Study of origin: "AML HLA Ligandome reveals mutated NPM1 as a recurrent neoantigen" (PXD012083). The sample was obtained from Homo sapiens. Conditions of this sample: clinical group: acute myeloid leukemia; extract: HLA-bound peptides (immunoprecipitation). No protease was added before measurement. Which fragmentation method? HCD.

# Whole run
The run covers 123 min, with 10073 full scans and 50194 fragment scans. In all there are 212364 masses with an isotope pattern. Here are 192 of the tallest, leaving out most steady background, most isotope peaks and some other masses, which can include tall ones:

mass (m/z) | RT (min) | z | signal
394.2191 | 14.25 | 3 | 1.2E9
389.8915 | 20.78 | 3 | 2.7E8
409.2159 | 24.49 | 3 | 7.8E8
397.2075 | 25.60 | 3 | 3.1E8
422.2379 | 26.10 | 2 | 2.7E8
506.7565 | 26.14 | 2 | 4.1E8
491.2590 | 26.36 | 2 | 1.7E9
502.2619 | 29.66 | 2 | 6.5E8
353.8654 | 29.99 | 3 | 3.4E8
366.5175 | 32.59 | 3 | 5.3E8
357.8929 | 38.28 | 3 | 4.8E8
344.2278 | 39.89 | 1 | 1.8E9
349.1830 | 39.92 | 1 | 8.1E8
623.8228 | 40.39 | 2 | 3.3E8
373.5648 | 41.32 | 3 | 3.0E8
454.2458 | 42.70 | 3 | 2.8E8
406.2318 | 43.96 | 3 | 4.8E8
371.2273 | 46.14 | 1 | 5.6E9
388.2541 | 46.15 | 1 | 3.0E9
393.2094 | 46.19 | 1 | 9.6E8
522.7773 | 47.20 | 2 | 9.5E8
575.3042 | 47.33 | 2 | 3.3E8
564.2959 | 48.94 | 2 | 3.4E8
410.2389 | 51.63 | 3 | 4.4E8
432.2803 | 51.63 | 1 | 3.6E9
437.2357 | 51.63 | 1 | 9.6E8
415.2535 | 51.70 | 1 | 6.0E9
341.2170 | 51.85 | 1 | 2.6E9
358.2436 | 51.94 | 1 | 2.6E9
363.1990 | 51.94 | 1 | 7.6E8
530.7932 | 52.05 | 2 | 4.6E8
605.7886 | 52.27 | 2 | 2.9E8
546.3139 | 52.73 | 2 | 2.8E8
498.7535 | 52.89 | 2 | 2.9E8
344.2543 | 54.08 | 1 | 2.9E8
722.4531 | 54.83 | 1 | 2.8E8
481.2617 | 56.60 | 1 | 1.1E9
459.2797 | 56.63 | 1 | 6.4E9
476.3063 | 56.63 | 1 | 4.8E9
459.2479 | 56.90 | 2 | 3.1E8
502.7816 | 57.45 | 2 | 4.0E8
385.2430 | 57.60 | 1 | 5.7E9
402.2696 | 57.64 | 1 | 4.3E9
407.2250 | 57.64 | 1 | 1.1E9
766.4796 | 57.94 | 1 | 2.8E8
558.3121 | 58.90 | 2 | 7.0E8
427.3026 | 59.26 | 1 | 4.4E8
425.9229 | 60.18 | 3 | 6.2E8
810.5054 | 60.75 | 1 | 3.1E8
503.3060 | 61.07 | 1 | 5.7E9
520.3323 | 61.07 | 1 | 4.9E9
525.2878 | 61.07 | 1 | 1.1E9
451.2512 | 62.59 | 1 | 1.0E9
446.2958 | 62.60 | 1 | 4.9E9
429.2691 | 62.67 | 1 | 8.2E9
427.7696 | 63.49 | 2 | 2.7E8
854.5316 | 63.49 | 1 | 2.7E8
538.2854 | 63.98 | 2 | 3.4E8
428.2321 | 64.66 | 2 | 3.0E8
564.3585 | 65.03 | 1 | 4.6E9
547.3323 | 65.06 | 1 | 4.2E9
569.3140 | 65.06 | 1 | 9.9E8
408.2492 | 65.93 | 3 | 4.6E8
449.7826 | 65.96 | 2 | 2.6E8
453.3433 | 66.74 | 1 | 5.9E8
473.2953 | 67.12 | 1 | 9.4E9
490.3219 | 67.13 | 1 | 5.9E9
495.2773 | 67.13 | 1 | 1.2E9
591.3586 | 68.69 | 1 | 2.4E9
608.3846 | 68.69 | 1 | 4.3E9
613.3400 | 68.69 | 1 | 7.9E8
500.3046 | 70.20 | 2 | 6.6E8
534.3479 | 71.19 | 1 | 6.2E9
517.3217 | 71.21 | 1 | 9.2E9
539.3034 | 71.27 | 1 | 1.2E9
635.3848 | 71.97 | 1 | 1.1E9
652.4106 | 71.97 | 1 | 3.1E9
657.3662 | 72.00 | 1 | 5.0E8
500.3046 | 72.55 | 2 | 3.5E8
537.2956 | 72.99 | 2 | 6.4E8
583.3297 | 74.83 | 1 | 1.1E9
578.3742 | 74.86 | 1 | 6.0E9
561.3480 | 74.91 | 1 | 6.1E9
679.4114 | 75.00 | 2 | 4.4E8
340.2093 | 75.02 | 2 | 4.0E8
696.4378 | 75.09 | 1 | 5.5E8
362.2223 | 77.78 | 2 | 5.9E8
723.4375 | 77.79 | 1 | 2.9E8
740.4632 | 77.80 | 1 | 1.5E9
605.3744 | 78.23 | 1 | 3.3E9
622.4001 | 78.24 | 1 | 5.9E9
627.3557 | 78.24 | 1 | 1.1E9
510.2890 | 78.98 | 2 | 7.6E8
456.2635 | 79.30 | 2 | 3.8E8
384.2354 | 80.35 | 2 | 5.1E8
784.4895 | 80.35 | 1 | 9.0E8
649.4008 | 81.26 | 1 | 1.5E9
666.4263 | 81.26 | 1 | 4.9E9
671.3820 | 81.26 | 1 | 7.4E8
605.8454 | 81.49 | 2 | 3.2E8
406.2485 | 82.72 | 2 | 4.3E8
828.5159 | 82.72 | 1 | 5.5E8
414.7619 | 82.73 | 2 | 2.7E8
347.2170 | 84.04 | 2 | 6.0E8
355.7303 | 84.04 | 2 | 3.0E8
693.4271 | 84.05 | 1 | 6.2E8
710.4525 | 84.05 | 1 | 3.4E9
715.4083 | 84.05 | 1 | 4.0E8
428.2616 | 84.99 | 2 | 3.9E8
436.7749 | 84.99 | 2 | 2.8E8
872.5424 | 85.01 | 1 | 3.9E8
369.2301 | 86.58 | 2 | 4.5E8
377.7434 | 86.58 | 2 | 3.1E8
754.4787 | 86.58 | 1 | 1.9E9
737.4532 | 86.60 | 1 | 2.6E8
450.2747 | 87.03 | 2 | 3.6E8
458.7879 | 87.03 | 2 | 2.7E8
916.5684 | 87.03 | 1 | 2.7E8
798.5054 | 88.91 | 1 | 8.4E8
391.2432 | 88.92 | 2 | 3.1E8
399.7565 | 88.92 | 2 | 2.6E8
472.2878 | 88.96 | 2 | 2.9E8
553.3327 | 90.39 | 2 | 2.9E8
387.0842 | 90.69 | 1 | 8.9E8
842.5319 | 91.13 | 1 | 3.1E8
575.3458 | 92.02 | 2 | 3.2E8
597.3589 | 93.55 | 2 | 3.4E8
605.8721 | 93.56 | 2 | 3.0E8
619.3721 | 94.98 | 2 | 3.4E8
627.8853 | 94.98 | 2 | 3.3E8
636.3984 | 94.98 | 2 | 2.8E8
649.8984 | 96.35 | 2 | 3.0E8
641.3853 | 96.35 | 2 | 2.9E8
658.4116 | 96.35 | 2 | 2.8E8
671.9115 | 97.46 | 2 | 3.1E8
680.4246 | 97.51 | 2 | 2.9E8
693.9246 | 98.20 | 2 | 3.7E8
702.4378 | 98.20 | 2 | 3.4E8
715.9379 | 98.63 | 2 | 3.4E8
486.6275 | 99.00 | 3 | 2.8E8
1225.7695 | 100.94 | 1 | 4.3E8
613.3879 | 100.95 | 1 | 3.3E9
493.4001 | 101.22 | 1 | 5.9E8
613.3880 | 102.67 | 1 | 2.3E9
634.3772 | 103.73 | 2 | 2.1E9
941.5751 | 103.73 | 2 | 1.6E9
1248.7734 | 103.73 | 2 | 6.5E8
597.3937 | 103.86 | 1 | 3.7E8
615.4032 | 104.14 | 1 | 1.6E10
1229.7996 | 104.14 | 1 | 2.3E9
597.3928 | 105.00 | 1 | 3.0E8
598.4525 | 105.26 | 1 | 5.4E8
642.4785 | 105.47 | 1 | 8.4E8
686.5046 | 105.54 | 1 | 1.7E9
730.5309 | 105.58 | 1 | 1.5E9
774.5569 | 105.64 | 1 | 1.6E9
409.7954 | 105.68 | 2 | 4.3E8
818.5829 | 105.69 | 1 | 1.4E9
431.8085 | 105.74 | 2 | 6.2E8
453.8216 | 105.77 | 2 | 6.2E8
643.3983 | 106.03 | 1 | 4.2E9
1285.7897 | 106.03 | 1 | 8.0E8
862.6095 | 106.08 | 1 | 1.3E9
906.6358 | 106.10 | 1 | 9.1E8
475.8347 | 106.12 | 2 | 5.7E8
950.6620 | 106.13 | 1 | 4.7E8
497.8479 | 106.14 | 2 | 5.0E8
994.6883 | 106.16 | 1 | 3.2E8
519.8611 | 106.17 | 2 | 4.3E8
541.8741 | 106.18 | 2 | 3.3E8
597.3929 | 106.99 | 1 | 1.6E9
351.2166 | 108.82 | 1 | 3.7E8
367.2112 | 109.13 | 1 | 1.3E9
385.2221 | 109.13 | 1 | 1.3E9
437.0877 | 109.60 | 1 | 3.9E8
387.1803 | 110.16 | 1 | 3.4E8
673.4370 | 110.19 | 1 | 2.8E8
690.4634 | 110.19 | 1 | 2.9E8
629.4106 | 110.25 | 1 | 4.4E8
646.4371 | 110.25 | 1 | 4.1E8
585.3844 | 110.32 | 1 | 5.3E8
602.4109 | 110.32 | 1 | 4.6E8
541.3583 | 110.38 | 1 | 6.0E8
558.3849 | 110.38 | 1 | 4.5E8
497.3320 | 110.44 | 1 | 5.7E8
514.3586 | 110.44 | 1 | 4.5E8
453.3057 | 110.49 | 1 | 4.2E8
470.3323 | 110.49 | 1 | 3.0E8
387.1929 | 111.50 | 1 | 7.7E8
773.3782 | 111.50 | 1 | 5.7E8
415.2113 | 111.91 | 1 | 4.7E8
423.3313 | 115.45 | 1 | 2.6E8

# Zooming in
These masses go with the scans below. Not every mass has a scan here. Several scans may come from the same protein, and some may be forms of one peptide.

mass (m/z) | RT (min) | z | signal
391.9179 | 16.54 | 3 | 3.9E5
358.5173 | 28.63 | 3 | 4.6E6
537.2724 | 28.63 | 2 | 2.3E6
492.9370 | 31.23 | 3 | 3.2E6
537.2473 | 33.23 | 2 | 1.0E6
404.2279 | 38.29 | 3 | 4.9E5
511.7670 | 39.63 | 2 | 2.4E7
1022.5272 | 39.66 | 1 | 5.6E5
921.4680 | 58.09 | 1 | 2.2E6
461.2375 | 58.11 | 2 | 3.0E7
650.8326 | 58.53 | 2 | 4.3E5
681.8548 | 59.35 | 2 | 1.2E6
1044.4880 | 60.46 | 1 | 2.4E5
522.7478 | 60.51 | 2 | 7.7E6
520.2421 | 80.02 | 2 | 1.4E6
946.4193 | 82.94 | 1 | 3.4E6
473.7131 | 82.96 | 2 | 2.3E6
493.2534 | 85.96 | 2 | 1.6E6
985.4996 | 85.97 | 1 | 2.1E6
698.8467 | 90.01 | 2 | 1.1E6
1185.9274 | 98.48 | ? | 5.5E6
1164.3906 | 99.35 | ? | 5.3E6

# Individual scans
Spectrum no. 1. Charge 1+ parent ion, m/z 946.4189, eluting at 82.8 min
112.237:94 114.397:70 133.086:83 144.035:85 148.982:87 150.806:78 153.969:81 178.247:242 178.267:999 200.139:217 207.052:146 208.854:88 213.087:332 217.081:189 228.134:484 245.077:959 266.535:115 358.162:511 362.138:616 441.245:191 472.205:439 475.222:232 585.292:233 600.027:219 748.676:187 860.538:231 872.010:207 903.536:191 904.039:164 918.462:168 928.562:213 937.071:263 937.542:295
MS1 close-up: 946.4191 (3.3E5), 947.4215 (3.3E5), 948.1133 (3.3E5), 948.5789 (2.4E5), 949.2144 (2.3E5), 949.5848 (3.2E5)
Ion assignments:
217.081 a2
245.077 b2
358.162 b3
362.138 y3
472.205 b4
475.222 y4
585.292 b5
Peptide matches: {"DEINLPDM": "98%"}

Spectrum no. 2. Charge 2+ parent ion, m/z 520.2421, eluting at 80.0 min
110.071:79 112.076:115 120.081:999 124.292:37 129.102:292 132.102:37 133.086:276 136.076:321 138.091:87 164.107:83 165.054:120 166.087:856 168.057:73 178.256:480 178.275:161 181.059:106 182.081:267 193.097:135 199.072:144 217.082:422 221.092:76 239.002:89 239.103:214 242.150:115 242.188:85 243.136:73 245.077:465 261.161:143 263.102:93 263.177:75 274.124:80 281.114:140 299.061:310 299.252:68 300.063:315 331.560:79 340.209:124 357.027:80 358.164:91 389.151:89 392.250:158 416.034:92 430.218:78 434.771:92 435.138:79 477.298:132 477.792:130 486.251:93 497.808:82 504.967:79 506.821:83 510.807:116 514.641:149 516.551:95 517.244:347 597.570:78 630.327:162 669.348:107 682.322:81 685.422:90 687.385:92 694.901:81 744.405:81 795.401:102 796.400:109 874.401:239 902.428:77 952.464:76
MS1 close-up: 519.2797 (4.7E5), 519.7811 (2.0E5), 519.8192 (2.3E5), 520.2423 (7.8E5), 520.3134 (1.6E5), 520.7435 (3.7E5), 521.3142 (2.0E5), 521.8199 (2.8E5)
Ion assignments:
120.081 imm. F
166.087 y1
217.082 a2
245.077 b2
263.102 y2-H2O
274.124 int. GCL
281.114 y2
358.164 b3
389.151 int. GCLD
486.251 b4
682.322 y6
795.401 y7
874.401 b8
Peptide matches: {"DEIKGCLDF": "98%"}

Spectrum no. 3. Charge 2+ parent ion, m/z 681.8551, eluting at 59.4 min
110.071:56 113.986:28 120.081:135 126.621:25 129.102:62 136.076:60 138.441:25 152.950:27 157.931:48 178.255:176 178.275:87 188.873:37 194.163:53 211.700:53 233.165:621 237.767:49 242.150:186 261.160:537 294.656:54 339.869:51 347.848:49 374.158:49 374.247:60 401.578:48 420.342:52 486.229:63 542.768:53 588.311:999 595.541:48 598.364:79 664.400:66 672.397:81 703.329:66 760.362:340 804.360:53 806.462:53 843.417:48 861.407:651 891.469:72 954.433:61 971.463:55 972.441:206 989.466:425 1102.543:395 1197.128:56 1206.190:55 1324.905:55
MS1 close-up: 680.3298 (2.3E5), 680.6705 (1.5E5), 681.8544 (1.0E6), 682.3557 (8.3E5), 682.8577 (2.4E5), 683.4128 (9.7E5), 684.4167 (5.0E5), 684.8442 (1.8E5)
Ion assignments:
120.081 imm. F
233.165 a2
242.150 int. IQ
261.160 b2
294.656 y6²⁺
374.247 b3
486.229 y10-H2O²⁺
542.768 y11-H2O²⁺
588.311 y6
703.329 y7
760.362 y8
861.407 y9
971.463 y10-H2O
972.441 y10-NH3
989.466 y10
1102.543 y11
Peptide matches: {"FIIQTGDPTGTGR": "99%"}

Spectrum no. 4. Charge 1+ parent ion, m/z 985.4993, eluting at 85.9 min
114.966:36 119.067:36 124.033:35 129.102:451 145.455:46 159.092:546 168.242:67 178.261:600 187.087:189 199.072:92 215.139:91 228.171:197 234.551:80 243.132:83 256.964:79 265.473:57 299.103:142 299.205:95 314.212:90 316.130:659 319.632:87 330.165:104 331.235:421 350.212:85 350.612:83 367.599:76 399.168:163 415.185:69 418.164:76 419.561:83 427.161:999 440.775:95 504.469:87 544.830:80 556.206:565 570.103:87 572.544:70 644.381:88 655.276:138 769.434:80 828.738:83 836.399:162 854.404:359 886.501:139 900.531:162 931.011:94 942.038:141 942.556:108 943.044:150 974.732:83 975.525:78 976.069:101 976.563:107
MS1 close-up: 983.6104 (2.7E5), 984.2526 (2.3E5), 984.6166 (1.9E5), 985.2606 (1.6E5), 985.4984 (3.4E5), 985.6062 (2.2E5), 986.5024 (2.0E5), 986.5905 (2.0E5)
Ion assignments:
159.092 imm. W
331.235 y3
399.168 a3
427.161 b3
556.206 b4
655.276 b5
836.399 b7-H2O
854.404 b7
Peptide matches: {"[Gln->pyro-Glu]-QEWEVKAL": "95%"}

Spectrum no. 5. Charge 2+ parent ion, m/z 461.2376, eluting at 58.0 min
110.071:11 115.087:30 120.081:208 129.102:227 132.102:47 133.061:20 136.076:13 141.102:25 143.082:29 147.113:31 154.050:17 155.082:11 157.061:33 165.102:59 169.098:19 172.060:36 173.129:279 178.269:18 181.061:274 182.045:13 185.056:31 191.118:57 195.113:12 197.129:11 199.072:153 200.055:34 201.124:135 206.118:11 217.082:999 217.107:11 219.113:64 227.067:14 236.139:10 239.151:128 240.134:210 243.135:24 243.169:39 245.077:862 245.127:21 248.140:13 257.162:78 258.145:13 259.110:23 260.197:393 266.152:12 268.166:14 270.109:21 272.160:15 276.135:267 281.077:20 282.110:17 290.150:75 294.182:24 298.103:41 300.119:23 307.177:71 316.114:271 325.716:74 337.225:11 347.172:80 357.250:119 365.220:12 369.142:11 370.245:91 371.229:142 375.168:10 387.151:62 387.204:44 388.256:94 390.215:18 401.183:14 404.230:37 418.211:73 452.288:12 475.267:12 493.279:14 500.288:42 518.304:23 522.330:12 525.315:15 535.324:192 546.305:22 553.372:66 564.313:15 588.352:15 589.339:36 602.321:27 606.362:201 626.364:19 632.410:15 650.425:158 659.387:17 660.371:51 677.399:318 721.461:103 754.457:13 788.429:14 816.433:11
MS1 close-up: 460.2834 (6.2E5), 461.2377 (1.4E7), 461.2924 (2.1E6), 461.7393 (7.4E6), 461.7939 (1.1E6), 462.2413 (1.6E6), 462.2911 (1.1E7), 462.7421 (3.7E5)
Ion assignments:
115.087 int. AA-CO
120.081 imm. F
132.102 y1
143.082 int. AA
191.118 int. AF-CO
217.082 a2
219.113 int. AF
227.067 b2-H2O
243.169 y2-NH3
245.077 b2
248.140 int. FQ-CO
257.162 int. QK
260.197 y2
268.166 y4²⁺
276.135 int. FQ
290.150 int. AAF
298.103 b3-H2O
316.114 b3
347.172 int. AFQ
369.142 b4-H2O
370.245 y3-H2O
371.229 y3-NH3
387.151 b4
388.256 y3
404.230 int. FQK
418.211 int. AAFQ
475.267 int. AFQK
535.324 y4
589.339 y5-NH3
606.362 y5
660.371 y6-NH3
677.399 y6
788.429 y7-H2O
Peptide matches: {"DEAAFQKL": "99%"}

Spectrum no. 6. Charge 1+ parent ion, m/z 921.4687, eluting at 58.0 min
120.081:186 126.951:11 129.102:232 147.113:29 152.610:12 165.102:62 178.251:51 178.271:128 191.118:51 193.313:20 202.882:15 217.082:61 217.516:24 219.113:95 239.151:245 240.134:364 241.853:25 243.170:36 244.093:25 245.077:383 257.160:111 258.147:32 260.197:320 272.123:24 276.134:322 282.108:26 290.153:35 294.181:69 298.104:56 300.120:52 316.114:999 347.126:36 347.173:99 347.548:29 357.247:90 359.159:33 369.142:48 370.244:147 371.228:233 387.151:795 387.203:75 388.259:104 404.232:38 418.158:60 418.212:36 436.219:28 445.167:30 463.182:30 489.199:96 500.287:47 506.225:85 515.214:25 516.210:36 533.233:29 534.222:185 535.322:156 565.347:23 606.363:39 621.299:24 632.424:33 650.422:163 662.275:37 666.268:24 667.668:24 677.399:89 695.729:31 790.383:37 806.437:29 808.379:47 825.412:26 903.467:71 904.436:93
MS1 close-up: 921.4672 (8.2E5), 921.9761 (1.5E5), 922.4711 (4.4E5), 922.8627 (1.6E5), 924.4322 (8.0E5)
The same neutral mass as scan 5, at another charge and at about the same time. The peaks in common include that scan's b2, b3, b4, y2, y3, y4, y5 and y6.
Ion assignments:
120.081 imm. F
191.118 int. AF-CO
217.082 a2
219.113 int. AF
245.077 b2
257.160 int. QK
260.197 y2
272.123 int. EAA
276.134 int. FQ
316.114 b3
347.173 int. AFQ
359.159 a4
369.142 b4-H2O
370.244 y3-H2O
387.151 b4
388.259 y3
404.232 int. FQK
418.212 int. AAFQ
506.225 a5
516.210 b5-H2O
534.222 b5
535.322 y4
606.363 y5
662.275 b6
677.399 y6
790.383 b7
806.437 y7
903.467 p-H2O
904.436 p-NH3
Peptide matches: {"DEAAFQKL": "99%"}

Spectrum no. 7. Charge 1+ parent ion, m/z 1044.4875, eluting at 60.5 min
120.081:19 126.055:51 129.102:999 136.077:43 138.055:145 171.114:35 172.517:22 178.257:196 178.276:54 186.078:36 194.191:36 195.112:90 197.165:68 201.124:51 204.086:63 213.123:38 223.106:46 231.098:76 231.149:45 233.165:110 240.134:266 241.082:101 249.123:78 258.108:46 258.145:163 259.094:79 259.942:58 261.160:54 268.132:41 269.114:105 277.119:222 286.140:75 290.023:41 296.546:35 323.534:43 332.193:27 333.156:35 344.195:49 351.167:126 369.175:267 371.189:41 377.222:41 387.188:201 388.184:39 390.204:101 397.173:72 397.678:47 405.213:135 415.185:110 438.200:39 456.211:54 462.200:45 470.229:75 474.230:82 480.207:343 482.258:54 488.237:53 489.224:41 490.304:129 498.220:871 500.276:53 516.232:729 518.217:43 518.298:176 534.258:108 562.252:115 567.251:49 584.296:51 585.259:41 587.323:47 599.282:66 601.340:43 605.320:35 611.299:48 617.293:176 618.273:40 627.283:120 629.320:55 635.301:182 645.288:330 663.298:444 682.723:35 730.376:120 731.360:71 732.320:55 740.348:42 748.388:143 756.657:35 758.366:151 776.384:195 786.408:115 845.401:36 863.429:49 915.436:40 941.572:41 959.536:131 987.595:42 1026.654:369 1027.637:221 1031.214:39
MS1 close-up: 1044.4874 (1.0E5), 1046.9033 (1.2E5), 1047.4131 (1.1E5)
Ion assignments:
120.081 imm. F
136.077 imm. Y
231.098 a2
259.094 b2
269.114 y2
387.188 b3
390.204 int. EFI
405.213 int. KEF
488.237 a4
498.220 b4-H2O
516.232 b4
518.298 int. KEFI
534.258 int. EKEF
635.301 a5
645.288 b5-H2O
663.298 b5
748.388 a6
758.366 b6-H2O
776.384 b6
786.408 y6
845.401 b7-H2O
Peptide matches: {"EEKEFISY": "99%"}

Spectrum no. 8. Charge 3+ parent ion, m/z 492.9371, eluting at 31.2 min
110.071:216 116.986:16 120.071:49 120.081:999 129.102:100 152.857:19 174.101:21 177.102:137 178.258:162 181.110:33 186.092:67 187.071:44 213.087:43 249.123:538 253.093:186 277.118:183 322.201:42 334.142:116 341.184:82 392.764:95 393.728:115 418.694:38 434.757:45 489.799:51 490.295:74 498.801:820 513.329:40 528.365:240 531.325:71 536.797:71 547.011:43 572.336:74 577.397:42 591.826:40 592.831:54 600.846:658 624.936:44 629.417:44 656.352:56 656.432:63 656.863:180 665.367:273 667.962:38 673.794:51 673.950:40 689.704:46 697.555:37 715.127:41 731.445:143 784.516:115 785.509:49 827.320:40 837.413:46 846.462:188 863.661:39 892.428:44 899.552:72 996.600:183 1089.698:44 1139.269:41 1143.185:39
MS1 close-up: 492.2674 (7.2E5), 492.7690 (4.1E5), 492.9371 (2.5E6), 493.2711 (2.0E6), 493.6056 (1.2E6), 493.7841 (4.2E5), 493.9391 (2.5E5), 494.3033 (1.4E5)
Ion assignments:
120.081 imm. F
129.102 y1-H2O
187.071 int. EG
213.087 int. PD
249.123 a2
277.118 b2
334.142 b3
341.184 int. PDK
392.764 y6²⁺
489.799 y8-H2O²⁺
490.295 y8-NH3²⁺
498.801 y8²⁺
528.365 y4
572.336 y9²⁺
600.846 y10²⁺
656.352 y11-H2O²⁺
656.432 y5
656.863 y11-NH3²⁺
665.367 y11²⁺
784.516 y6
899.552 y7
996.600 y8
Peptide matches: {"FEGFPDKQPRKK": "99%"}

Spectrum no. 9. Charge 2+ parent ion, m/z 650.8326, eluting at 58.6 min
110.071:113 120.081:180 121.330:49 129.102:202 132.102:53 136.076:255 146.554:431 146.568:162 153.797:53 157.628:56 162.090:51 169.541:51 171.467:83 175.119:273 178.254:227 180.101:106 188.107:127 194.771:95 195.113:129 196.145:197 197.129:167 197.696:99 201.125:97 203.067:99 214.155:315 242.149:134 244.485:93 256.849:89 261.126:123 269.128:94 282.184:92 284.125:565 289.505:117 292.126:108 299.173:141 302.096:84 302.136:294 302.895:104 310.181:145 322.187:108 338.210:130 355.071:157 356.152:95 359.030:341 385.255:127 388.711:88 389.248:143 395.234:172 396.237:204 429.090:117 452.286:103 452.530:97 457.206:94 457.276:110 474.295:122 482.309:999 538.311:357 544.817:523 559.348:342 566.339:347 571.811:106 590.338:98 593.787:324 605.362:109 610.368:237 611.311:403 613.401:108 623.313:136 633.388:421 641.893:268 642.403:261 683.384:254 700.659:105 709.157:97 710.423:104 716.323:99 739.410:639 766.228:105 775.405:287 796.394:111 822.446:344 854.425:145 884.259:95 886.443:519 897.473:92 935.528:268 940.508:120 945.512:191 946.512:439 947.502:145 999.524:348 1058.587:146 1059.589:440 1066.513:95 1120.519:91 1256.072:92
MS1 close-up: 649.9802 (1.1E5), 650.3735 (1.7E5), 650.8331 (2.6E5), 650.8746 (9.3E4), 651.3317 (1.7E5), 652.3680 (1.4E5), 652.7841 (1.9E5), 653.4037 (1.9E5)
Ion assignments:
175.119 y1
203.067 b2
284.125 b3-H2O
302.136 b3
385.255 y3
482.309 y4
610.368 y5
739.410 y6
822.446 y7-CH4SO
886.443 y7
935.528 y8-CH4SO
999.524 y8
Peptide matches: {"DSVLM[Oxidation]EQPPLR": "99%"}

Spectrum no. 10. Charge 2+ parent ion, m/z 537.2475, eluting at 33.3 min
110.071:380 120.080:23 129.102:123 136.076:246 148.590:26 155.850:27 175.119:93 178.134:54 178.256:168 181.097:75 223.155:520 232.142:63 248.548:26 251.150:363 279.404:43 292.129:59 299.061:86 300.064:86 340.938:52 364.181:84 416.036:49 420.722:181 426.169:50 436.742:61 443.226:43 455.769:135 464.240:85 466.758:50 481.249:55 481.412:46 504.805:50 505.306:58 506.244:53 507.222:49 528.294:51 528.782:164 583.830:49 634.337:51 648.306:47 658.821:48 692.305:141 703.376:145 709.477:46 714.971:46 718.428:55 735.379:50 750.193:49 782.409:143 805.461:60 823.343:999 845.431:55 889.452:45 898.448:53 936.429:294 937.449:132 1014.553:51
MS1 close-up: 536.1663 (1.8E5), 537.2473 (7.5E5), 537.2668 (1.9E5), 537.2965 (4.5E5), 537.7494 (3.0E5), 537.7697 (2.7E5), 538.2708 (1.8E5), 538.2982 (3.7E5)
Ion assignments:
110.071 imm. H
175.119 y1
223.155 a2
251.150 b2
364.181 b3-H2O
506.244 y4
692.305 y6
823.343 y7
936.429 y8
Peptide matches: {"HIMGEAMER": "95%"}

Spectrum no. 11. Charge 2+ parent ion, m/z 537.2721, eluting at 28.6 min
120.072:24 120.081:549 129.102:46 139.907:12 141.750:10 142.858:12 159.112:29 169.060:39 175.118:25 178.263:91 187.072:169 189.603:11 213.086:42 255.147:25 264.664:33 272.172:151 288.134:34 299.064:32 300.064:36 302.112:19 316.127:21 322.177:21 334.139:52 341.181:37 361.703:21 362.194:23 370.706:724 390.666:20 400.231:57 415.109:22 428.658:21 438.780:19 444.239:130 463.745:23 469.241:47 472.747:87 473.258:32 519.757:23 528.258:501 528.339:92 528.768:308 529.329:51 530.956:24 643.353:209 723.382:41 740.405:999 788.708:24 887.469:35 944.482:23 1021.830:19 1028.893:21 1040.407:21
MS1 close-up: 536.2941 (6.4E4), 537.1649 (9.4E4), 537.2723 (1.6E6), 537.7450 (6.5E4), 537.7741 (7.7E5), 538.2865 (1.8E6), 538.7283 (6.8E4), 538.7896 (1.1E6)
Ion assignments:
120.081 imm. F
169.060 b2-H2O
175.118 y1
187.072 b2
213.086 int. PD
255.147 y2-NH3
264.664 y4²⁺
272.172 y2
316.127 b3-H2O
322.177 y5²⁺
334.139 b3
341.181 int. PDK
361.703 y6-H2O²⁺
362.194 y6-NH3²⁺
370.706 y6²⁺
400.231 y3
444.239 y7²⁺
463.745 y8-H2O²⁺
469.241 int. PDKQ
472.747 y8²⁺
528.258 p-H2O²⁺
528.768 p-NH3²⁺
643.353 y5
723.382 y6-NH3
740.405 y6
887.469 y7
944.482 y8
Peptide matches: {"EGFPDKQPR": "99%"}

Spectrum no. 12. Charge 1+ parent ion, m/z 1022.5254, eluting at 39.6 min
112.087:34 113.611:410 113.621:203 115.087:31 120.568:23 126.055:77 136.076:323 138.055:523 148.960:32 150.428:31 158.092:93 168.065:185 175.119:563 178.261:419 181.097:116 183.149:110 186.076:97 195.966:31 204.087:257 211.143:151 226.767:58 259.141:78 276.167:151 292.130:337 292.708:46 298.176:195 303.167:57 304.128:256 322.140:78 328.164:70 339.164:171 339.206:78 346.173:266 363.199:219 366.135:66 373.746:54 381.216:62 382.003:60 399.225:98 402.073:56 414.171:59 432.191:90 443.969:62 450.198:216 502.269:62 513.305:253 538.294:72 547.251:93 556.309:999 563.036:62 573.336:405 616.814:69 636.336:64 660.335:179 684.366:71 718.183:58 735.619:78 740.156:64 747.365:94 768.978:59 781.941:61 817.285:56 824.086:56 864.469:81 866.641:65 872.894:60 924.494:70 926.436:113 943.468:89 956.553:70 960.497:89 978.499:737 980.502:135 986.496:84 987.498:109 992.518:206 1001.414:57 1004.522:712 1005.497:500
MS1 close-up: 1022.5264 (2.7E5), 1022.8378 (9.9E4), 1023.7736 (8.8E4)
Ion assignments:
112.087 imm. R-NH3
136.076 imm. Y
175.119 y1
276.167 y2
298.176 int. PLS
322.140 b3
363.199 y3
399.225 int. PLST
432.191 b4-H2O
450.198 b4
502.269 int. YQPL
547.251 b5
556.309 y5-NH3
573.336 y5
660.335 b6
684.366 y6-NH3
747.365 b7
1004.522 p-H2O
1005.497 p-NH3
Peptide matches: {"GTYQPLSTR": "99%"}

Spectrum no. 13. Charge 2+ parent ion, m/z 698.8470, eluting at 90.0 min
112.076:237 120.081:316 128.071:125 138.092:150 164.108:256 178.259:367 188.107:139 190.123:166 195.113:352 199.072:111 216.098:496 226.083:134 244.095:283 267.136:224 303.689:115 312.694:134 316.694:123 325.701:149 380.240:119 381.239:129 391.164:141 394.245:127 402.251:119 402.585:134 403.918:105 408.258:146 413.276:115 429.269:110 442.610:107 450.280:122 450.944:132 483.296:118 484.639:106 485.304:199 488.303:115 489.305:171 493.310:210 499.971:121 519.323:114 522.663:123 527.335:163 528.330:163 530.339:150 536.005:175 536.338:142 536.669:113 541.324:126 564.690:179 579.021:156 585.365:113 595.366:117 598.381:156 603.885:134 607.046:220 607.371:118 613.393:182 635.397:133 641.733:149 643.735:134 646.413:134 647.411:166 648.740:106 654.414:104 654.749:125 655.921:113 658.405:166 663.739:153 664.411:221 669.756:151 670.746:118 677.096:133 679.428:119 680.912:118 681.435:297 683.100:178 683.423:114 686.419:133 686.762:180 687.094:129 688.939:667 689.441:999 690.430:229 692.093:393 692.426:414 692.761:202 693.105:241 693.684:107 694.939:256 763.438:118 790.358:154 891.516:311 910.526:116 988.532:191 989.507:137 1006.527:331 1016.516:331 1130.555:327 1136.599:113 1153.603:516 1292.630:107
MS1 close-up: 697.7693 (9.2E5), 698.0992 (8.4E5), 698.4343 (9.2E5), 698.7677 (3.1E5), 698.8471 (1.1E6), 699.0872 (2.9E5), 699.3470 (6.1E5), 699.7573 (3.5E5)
Ion assignments:
120.081 imm. F
216.098 a2
226.083 b2-H2O
244.095 b2
267.136 y2
391.164 b3
763.438 y6
790.358 b6
891.516 y7
988.532 y8-H2O
989.507 y8-NH3
1006.527 y8
1016.516 b8
1130.555 b9
1136.599 y9-NH3
1153.603 y9
Peptide matches: {"NEFDQRLLNTF": "99%"}

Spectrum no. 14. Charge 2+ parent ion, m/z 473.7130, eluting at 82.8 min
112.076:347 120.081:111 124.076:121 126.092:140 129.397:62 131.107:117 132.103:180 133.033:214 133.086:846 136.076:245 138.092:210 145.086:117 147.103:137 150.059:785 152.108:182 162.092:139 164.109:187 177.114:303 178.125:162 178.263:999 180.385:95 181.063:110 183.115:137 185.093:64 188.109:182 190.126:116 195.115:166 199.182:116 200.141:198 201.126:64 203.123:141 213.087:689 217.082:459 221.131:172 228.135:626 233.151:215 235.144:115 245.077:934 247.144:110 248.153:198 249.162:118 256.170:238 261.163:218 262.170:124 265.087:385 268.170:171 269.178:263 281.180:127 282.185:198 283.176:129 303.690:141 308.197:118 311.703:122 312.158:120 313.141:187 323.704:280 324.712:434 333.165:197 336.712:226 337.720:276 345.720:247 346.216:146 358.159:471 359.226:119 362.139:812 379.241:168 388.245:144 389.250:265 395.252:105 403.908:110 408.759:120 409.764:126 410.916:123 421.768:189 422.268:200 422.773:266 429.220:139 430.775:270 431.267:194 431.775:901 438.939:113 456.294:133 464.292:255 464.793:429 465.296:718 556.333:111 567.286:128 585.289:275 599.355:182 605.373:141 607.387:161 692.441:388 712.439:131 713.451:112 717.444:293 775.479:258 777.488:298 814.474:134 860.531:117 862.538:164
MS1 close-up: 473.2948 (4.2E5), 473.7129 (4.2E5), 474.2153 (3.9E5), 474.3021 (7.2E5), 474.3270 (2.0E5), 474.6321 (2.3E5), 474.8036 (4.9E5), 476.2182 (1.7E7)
The same neutral mass as scan 1, in a different charge state and at about the same time. The peaks in common include scan 1's b2, b3, b5 and y3.
Ion assignments:
150.059 y1
217.082 a2
245.077 b2
265.087 y2
358.159 b3
362.139 y3
585.289 b5
Peptide matches: {"DEINLPDM": "90%"}

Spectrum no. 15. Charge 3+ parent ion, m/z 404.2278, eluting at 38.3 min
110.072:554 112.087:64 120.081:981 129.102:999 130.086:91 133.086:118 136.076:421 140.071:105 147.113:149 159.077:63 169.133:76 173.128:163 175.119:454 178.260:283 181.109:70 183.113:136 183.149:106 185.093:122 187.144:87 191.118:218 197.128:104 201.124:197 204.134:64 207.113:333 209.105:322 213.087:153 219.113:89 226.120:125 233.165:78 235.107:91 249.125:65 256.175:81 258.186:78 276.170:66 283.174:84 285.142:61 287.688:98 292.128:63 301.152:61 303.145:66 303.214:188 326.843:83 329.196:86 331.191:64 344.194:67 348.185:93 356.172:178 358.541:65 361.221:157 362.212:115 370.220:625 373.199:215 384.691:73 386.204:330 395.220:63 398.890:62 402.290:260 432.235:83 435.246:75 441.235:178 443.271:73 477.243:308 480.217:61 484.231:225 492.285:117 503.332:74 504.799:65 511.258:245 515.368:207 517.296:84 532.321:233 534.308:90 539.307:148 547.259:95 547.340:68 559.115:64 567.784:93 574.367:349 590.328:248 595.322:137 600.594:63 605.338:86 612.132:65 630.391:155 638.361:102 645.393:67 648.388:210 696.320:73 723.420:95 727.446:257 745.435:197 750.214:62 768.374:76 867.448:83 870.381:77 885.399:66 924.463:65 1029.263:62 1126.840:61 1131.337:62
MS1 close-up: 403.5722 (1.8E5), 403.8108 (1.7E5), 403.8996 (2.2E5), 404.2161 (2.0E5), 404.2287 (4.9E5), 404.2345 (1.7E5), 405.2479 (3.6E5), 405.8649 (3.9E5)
Ion assignments:
110.072 imm. H
112.087 imm. R-NH3
120.081 imm. F
175.119 y1
181.109 a2
209.105 b2
258.186 y4²⁺
303.214 y2
356.172 b3
358.541 y9³⁺
484.231 b4
515.368 y4
630.391 y5
696.320 b6
727.446 y6
Peptide matches: {"HAFQPDLVKR": "99%"}

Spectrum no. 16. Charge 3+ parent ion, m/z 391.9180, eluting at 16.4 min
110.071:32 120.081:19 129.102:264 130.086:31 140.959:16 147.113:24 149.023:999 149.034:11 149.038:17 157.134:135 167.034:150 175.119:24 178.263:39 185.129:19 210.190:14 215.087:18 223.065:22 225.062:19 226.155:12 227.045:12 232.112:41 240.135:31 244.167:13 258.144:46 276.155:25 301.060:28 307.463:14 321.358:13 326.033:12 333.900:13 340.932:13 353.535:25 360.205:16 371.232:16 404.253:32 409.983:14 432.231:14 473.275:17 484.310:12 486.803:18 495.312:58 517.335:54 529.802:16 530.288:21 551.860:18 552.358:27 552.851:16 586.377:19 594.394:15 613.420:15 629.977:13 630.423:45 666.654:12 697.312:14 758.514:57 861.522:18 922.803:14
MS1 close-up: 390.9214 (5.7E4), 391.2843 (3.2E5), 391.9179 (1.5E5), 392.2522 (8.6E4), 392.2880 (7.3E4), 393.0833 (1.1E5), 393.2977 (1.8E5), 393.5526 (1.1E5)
Ion assignments:
129.102 y1-H2O
130.086 y1-NH3
147.113 y1
157.134 a2
185.129 b2
258.144 y2-H2O
276.155 y2
360.205 int. CKK
371.232 int. IKE
404.253 y3
484.310 int. IIKE
486.803 y8-NH3²⁺
495.312 y8²⁺
517.335 y4
551.860 y9²⁺
630.423 y5
758.514 y6
Peptide matches: {"ALCKKIIKEK": "99%"}

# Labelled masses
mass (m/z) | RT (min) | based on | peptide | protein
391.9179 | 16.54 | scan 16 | ALCKKIIKEK | TARS1
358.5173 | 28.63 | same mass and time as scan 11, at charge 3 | EGFPDKQPR | S100A4
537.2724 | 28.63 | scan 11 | EGFPDKQPR | S100A4
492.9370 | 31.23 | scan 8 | FEGFPDKQPRKK | S100A4
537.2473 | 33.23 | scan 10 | HIMGEAMER | TARS1
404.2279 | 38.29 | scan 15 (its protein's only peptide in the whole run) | HAFQPDLVKR | AACS (rests on one peptide)
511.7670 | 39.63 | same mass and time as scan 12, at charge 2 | GTYQPLSTR | WDR46
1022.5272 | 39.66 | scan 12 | GTYQPLSTR | WDR46
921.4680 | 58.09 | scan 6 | DEAAFQKL | S100A4
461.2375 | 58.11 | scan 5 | DEAAFQKL | S100A4
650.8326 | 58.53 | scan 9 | DSVLM[Oxidation]EQPPLR | DYNC1H1
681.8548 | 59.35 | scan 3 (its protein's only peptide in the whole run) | FIIQTGDPTGTGR | PPIL4 (rests on one peptide)
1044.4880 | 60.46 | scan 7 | EEKEFISY | DYNC1H1
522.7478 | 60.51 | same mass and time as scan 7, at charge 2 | EEKEFISY | DYNC1H1
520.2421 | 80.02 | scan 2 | DEIKGCLDF | TARS1
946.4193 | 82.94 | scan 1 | DEINLPDM | DYNC1H1
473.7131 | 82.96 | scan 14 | DEINLPDM | DYNC1H1
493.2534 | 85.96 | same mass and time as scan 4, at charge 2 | [Gln->pyro-Glu]-QEWEVKAL | WDR46
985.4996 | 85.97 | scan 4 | [Gln->pyro-Glu]-QEWEVKAL | WDR46
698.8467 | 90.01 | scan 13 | NEFDQRLLNTF | DYNC1H1
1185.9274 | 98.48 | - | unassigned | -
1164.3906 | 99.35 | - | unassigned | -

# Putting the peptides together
- Scans 1, 7, 9, 13 and 14: 4 peptides of Cytoplasmic dynein 1 heavy chain 1 (DYNC1H1, Q14204). These scans cover residues 94-101, 1794-1804, 2664-2671 and 4258-4268 of its 4646 residues.
- Scans 2, 10 and 16: 3 peptides of Threonine--tRNA ligase 1, cytoplasmic (TARS1, P26639). These scans cover residues 159-167, 204-213 and 474-482 of its 723 residues.
- Scans 4 and 12: 2 peptides of WD repeat-containing protein 46 (WDR46, O15213). These scans cover residues 390-398 and 498-505 of its 610 residues.
- Scans 5, 6, 8 and 11: 3 peptides of Protein S100-A4 (S100A4, P26447). These scans cover residues 51-58 and 90-101 of its 101 residues.